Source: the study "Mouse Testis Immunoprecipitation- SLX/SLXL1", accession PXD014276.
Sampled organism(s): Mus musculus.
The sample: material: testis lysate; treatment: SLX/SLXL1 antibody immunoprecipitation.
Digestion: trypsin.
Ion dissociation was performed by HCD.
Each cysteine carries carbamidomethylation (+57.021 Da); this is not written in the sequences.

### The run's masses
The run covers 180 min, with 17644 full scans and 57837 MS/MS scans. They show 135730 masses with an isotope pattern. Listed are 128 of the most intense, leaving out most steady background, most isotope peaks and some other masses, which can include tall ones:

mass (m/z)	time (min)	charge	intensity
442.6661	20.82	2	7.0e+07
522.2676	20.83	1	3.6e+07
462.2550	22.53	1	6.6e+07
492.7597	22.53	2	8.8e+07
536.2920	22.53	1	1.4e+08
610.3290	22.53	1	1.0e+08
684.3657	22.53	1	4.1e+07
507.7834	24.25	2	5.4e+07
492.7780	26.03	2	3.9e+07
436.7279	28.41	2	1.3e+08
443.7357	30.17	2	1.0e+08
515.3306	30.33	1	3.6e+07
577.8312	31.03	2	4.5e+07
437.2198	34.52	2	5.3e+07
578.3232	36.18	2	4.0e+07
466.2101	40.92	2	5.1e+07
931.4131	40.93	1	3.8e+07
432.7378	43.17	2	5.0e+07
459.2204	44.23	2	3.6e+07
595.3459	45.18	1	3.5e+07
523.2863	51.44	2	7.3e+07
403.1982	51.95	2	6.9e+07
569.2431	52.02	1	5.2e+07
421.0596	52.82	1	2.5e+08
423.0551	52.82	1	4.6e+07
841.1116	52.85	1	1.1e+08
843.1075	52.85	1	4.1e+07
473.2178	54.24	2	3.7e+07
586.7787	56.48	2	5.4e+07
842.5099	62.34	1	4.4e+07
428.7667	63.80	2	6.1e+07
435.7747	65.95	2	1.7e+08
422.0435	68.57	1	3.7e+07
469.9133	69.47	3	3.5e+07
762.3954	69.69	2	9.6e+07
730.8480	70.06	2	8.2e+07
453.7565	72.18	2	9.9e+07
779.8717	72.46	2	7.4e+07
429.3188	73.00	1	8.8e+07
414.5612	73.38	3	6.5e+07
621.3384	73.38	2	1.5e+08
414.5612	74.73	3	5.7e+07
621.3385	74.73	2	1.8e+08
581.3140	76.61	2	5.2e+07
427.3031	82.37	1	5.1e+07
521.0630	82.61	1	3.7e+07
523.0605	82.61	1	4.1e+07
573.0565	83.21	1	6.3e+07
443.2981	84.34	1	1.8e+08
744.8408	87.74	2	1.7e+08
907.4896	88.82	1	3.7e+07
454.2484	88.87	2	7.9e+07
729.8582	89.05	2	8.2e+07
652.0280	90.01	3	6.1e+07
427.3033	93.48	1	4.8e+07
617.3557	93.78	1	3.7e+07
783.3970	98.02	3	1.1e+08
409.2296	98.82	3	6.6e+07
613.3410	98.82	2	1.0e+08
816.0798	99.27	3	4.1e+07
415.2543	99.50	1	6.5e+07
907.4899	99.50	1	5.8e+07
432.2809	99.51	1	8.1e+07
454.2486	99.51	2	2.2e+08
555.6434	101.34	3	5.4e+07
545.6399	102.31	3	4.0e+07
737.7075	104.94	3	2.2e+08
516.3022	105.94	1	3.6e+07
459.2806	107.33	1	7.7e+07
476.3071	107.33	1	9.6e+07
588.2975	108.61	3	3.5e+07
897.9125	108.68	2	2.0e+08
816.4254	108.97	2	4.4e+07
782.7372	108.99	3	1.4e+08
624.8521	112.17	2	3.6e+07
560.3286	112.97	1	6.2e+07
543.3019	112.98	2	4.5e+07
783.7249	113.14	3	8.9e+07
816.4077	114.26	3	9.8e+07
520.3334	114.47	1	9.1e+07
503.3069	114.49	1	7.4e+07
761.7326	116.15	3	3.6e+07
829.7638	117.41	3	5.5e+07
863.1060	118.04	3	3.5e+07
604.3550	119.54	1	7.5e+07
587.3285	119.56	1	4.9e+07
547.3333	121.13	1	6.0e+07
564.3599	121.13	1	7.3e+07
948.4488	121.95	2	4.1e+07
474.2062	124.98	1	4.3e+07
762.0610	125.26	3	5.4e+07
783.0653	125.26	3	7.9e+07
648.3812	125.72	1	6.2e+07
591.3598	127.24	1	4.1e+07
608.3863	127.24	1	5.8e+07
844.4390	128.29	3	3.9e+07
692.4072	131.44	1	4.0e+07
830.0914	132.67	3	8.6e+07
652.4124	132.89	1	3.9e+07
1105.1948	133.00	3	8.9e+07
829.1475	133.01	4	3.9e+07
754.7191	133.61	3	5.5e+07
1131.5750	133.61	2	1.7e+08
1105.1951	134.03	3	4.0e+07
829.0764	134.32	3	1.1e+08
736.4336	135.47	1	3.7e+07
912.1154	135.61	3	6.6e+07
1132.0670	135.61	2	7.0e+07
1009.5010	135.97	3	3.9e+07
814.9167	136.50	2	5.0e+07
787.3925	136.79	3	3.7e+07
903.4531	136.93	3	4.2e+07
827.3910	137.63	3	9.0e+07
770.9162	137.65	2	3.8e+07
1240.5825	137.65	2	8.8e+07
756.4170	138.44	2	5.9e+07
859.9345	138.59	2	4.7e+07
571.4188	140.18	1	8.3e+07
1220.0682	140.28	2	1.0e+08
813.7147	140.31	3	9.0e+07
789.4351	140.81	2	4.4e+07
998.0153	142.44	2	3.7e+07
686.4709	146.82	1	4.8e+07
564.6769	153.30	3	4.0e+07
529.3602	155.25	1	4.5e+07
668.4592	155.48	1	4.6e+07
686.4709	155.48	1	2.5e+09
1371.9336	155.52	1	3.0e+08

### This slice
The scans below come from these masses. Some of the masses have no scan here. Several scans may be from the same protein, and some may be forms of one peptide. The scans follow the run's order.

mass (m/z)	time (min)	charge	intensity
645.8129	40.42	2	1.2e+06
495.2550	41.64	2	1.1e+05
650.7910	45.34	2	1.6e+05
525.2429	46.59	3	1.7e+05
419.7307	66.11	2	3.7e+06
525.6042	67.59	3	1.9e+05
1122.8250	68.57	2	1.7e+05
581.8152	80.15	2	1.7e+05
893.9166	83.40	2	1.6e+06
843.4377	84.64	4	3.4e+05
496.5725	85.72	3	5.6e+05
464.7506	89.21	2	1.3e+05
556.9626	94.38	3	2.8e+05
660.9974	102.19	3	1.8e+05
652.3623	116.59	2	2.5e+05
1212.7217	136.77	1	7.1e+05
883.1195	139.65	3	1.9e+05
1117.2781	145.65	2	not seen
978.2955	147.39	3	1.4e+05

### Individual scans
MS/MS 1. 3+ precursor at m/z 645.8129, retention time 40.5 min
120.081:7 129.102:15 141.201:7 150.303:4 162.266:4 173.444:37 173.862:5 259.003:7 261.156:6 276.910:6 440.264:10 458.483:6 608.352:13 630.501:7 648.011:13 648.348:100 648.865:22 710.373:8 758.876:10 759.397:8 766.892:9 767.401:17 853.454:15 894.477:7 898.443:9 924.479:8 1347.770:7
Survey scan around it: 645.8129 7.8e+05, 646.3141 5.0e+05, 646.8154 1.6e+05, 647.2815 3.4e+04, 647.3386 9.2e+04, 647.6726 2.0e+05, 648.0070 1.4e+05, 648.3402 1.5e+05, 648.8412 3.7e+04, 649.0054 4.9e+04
What it could be: no peptide assigned

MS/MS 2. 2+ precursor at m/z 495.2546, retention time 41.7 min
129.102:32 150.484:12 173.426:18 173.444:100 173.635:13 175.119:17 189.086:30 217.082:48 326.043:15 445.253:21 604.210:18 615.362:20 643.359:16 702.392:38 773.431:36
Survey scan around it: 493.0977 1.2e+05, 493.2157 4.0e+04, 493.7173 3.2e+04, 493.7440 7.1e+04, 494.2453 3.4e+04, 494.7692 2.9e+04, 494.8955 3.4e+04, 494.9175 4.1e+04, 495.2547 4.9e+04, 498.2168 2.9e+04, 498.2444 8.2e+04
What it could be:
- SEASGLAGAAR: high
Fragment ions: 175.12 = y1 | 189.09 = a2 | 217.08 = b2 | 445.25 = y5 | 615.36 = y7 | 702.39 = y8 | 773.43 = y9

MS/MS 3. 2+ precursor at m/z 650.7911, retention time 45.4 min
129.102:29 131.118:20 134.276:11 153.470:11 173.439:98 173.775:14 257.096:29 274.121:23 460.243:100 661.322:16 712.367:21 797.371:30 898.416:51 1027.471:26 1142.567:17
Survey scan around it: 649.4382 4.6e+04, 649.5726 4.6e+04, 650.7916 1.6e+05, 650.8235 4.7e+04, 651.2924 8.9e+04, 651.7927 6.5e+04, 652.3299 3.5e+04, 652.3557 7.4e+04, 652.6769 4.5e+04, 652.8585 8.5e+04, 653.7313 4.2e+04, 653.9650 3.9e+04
What it could be:
- ICETSSYPTDK: fairly high
Fragment ions: 129.10 = y1-H2O | 274.12 = b2 | 460.24 = y4 | 797.37 = y7 | 898.42 = y8 | 1027.47 = y9

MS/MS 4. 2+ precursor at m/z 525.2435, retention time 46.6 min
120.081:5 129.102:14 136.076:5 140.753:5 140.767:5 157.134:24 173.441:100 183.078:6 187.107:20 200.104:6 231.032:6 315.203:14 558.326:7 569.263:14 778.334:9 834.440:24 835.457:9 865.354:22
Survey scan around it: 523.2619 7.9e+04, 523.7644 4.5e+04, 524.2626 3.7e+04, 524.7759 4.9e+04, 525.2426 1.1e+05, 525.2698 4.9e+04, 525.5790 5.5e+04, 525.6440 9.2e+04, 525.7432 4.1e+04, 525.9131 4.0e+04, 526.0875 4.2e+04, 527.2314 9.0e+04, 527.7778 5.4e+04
What it could be:
- ALSGDCMPAK: fairly high
Fragment ions: 129.10 = y1-H2O | 157.13 = a2 | 315.20 = y3 | 778.33 = y7 | 865.35 = y8

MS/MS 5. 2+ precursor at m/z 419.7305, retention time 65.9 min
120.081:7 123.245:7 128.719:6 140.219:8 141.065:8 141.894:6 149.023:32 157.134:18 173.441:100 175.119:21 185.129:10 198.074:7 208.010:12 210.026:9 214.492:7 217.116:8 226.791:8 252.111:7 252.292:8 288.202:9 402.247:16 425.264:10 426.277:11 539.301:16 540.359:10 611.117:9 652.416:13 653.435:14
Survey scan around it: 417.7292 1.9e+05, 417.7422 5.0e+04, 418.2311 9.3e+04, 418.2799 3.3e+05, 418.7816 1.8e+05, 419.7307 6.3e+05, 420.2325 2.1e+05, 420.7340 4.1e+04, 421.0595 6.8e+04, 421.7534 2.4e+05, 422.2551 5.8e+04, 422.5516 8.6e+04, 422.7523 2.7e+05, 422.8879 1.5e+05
What it could be:
- LGEHNLR: fairly high
Fragment ions: 175.12 = y1 | 288.20 = y2 | 402.25 = y3 | 539.30 = y4

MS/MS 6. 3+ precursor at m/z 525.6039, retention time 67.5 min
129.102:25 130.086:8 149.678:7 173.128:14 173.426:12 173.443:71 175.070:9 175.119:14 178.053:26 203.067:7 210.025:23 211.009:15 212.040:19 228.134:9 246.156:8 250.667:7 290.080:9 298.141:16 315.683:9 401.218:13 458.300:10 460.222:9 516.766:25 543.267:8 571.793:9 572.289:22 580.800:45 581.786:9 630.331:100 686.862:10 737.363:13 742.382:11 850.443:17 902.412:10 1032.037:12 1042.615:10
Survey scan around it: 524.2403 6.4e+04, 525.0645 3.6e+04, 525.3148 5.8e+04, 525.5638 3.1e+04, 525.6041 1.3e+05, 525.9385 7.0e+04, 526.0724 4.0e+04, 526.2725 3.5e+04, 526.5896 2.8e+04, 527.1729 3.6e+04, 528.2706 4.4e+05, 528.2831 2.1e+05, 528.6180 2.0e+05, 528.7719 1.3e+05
What it could be:
- DSIVQLCTTRPER: high
Fragment ions: 175.07 = a2 | 175.12 = y1 | 203.07 = b2 | 228.13 = internal-VQ | 298.14 = b3-H2O | 401.22 = y3 | 460.22 = y7 2+ | 516.77 = y8 2+ | 543.27 = b5 | 571.79 = y9-H2O 2+ | 572.29 = y9-NH3 2+ | 580.80 = y9 2+ | 630.33 = y10 2+ | 686.86 = y11 2+ | 742.38 = y6-NH3 | 902.41 = y7-NH3

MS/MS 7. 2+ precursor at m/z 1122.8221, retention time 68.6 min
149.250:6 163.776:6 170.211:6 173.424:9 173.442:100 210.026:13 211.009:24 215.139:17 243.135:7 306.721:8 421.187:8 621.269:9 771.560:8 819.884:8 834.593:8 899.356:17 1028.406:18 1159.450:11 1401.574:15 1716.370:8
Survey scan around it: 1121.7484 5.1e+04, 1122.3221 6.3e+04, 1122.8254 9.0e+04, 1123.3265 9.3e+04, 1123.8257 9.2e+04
What it could be: unknown

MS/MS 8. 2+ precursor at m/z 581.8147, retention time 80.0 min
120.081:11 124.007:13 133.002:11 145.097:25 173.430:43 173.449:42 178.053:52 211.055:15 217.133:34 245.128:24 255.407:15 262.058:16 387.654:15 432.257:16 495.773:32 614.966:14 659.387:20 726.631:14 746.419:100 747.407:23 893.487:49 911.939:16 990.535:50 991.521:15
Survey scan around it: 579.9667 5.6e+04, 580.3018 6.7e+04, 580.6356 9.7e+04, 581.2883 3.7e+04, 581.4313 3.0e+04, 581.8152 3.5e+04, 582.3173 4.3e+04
What it could be:
- TAPFSNIAVSR: high
Fragment ions: 120.08 = imm F | 145.10 = a2 | 245.13 = y2-NH3 | 432.26 = y4 | 495.77 = y9 2+ | 659.39 = y6 | 746.42 = y7 | 893.49 = y8 | 990.54 = y9

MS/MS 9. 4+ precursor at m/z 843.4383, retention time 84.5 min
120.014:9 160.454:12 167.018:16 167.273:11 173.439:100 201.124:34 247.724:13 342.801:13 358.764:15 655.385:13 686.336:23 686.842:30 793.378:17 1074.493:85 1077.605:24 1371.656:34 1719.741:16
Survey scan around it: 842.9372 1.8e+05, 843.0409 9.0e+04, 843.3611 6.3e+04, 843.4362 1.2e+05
What it could be: unidentified

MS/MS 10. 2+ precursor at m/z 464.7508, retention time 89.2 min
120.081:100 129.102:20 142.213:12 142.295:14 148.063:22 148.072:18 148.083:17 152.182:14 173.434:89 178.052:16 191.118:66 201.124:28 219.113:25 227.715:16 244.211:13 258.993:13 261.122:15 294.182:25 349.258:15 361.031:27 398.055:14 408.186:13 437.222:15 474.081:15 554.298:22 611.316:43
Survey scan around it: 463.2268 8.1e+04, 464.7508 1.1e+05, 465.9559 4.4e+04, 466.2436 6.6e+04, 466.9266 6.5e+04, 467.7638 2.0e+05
What it could be:
- AFVGPYFK: high
Fragment ions: 120.08 = imm F | 129.10 = y1-H2O | 191.12 = a2 | 219.11 = b2 | 261.12 = internal-PY | 294.18 = y2 | 554.30 = y4 | 611.32 = y5

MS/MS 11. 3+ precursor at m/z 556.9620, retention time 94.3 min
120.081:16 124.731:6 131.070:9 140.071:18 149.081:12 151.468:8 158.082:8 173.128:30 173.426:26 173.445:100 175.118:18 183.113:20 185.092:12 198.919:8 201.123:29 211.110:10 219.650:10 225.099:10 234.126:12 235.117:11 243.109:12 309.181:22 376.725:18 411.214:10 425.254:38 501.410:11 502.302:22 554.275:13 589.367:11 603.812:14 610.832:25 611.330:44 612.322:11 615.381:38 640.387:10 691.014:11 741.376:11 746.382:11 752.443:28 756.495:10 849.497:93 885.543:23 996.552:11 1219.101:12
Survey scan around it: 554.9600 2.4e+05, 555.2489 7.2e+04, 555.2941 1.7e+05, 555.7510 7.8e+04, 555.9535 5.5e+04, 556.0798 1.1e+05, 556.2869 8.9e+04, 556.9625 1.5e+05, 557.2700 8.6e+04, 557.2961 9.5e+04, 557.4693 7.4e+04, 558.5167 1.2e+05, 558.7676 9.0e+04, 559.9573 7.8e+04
What it could be:
- ETSIQNFPHIEVVR: fairly high
Fragment ions: 120.08 = imm F | 175.12 = y1 | 376.73 = y6 2+ | 425.25 = y7 2+ | 502.30 = y4 | 610.83 = y10-H2O 2+ | 611.33 = y10-NH3 2+ | 615.38 = y5 | 752.44 = y6 | 849.50 = y7 | 996.55 = y8

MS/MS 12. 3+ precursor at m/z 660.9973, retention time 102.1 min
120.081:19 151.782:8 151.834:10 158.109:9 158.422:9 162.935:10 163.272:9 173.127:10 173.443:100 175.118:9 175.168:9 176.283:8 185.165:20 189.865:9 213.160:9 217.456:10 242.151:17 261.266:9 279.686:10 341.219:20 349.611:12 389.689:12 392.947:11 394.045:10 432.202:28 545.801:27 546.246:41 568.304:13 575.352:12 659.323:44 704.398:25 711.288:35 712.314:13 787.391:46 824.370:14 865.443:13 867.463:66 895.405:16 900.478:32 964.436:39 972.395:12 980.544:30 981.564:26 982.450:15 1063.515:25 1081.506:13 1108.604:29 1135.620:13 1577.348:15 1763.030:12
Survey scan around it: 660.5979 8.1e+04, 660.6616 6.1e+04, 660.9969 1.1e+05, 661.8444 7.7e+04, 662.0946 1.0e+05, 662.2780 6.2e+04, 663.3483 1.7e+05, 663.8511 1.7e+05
What it could be:
- AVHGGCELASVLQLNPCR: high
Fragment ions: 175.12 = y1 | 432.20 = y3 | 546.25 = y4 | 659.32 = y5 | 711.29 = b7 | 787.39 = y6 | 824.37 = b8 | 895.41 = b9 | 900.48 = y7 | 964.44 = b10-H2O | 982.45 = b10 | 1063.52 = b11-H2O | 1081.51 = b11
Another precursor seems to contribute: LVQLYETSLVR (2+, m/z 660.88): 213.16 = b2 | 341.22 = b3 | 575.35 = y5 | 704.40 = y6 | 980.54 = y8 | 1108.60 = y9

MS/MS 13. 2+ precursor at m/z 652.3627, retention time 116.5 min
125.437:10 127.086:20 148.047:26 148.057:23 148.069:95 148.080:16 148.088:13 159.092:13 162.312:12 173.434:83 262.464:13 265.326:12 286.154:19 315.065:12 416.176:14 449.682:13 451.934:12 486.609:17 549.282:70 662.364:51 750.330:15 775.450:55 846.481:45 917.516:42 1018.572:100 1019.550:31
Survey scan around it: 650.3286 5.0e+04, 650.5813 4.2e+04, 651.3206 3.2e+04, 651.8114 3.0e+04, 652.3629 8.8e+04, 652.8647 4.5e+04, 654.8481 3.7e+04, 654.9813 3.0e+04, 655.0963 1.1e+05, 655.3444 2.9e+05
What it could be:
- VWTAALLPYGGR: high
Fragment ions: 159.09 = imm W | 286.15 = b2 | 549.28 = y5 | 662.36 = y6 | 775.45 = y7 | 846.48 = y8 | 917.52 = y9 | 1018.57 = y10

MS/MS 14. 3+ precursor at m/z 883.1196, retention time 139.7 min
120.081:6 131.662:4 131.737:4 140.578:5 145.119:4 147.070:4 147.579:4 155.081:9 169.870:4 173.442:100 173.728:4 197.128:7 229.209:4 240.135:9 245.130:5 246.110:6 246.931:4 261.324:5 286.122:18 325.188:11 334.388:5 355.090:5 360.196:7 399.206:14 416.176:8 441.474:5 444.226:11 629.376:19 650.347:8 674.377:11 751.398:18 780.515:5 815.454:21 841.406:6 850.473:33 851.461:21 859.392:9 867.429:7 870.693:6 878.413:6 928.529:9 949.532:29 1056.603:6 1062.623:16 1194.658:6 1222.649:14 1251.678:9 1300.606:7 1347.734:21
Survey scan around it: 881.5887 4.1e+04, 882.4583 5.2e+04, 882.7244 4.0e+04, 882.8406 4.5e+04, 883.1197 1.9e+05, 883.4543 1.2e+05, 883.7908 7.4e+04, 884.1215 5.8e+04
What it could be:
- SGTSTPFAQPSPAAPGMLVVTNFLEK: fairly high
Fragment ions: 120.08 = imm F | 240.14 = internal-PAA | 246.11 = b3 | 286.12 = internal-PGM | 399.21 = internal-PGML | 416.18 = b5-H2O | 444.23 = internal-PFAQ | 650.35 = y5 | 674.38 = y12 2+ | 751.40 = y6 | 850.47 = y7 | 859.39 = b9-H2O | 949.53 = y8 | 1062.62 = y9 | 1300.61 = b14 | 1347.73 = y12

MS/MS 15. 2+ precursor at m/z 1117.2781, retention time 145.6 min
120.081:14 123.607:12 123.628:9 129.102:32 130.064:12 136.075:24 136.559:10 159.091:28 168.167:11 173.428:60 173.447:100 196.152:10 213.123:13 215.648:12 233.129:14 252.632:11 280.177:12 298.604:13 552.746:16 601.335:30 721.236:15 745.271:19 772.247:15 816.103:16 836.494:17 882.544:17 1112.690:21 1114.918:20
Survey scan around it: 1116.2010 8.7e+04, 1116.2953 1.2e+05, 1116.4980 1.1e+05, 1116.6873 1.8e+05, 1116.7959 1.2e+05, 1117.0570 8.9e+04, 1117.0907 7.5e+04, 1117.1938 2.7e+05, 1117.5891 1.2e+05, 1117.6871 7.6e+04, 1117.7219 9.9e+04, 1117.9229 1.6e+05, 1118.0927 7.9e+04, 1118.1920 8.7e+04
What it could be: none found

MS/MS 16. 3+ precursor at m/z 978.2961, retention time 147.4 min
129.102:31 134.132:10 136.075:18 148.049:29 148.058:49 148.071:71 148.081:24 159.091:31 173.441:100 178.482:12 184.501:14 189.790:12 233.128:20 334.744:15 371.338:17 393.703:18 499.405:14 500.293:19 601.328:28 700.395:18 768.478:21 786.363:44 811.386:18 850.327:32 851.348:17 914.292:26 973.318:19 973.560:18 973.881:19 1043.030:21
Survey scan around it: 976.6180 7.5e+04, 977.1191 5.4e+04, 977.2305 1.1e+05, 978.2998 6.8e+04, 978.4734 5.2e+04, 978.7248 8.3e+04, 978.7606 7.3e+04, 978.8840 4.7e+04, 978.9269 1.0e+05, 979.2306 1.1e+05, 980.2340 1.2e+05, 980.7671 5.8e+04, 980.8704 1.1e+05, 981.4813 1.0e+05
What it could be: no reliable match

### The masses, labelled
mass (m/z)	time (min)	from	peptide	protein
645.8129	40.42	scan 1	unknown	-
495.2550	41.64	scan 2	SEASGLAGAAR	Cntln
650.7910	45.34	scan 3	ICETSSYPTDK	Rbbp8
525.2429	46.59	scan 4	ALSGDCMPAK	Rbbp8
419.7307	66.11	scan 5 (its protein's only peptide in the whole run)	LGEHNLR	Klne (rests on one peptide)
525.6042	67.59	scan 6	DSIVQLCTTRPER	Prkar1a
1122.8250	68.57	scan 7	unknown	-
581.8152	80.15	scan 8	TAPFSNIAVSR	Rbbp8
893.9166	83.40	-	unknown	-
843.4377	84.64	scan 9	unknown	-
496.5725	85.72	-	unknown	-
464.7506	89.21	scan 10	AFVGPYFK	Rbbp8
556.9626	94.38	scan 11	ETSIQNFPHIEVVR	Rbbp8
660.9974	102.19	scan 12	AVHGGCELASVLQLNPCR	Rbbp8
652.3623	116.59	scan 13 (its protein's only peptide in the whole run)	VWTAALLPYGGR	Mtx1 (rests on one peptide)
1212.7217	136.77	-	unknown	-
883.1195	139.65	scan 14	SGTSTPFAQPSPAAPGMLVVTNFLEK	Afg2a
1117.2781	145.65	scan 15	unknown	-
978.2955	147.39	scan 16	unknown	-

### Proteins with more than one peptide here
- Scans 3, 4, 8, 10, 11 and 12: 6 peptides of DNA endonuclease RBBP8 (Rbbp8, Q80YR6). These scans cover residues 238-248, 360-370, 537-546, 616-633, 771-778 and 783-796 of its 893 residues.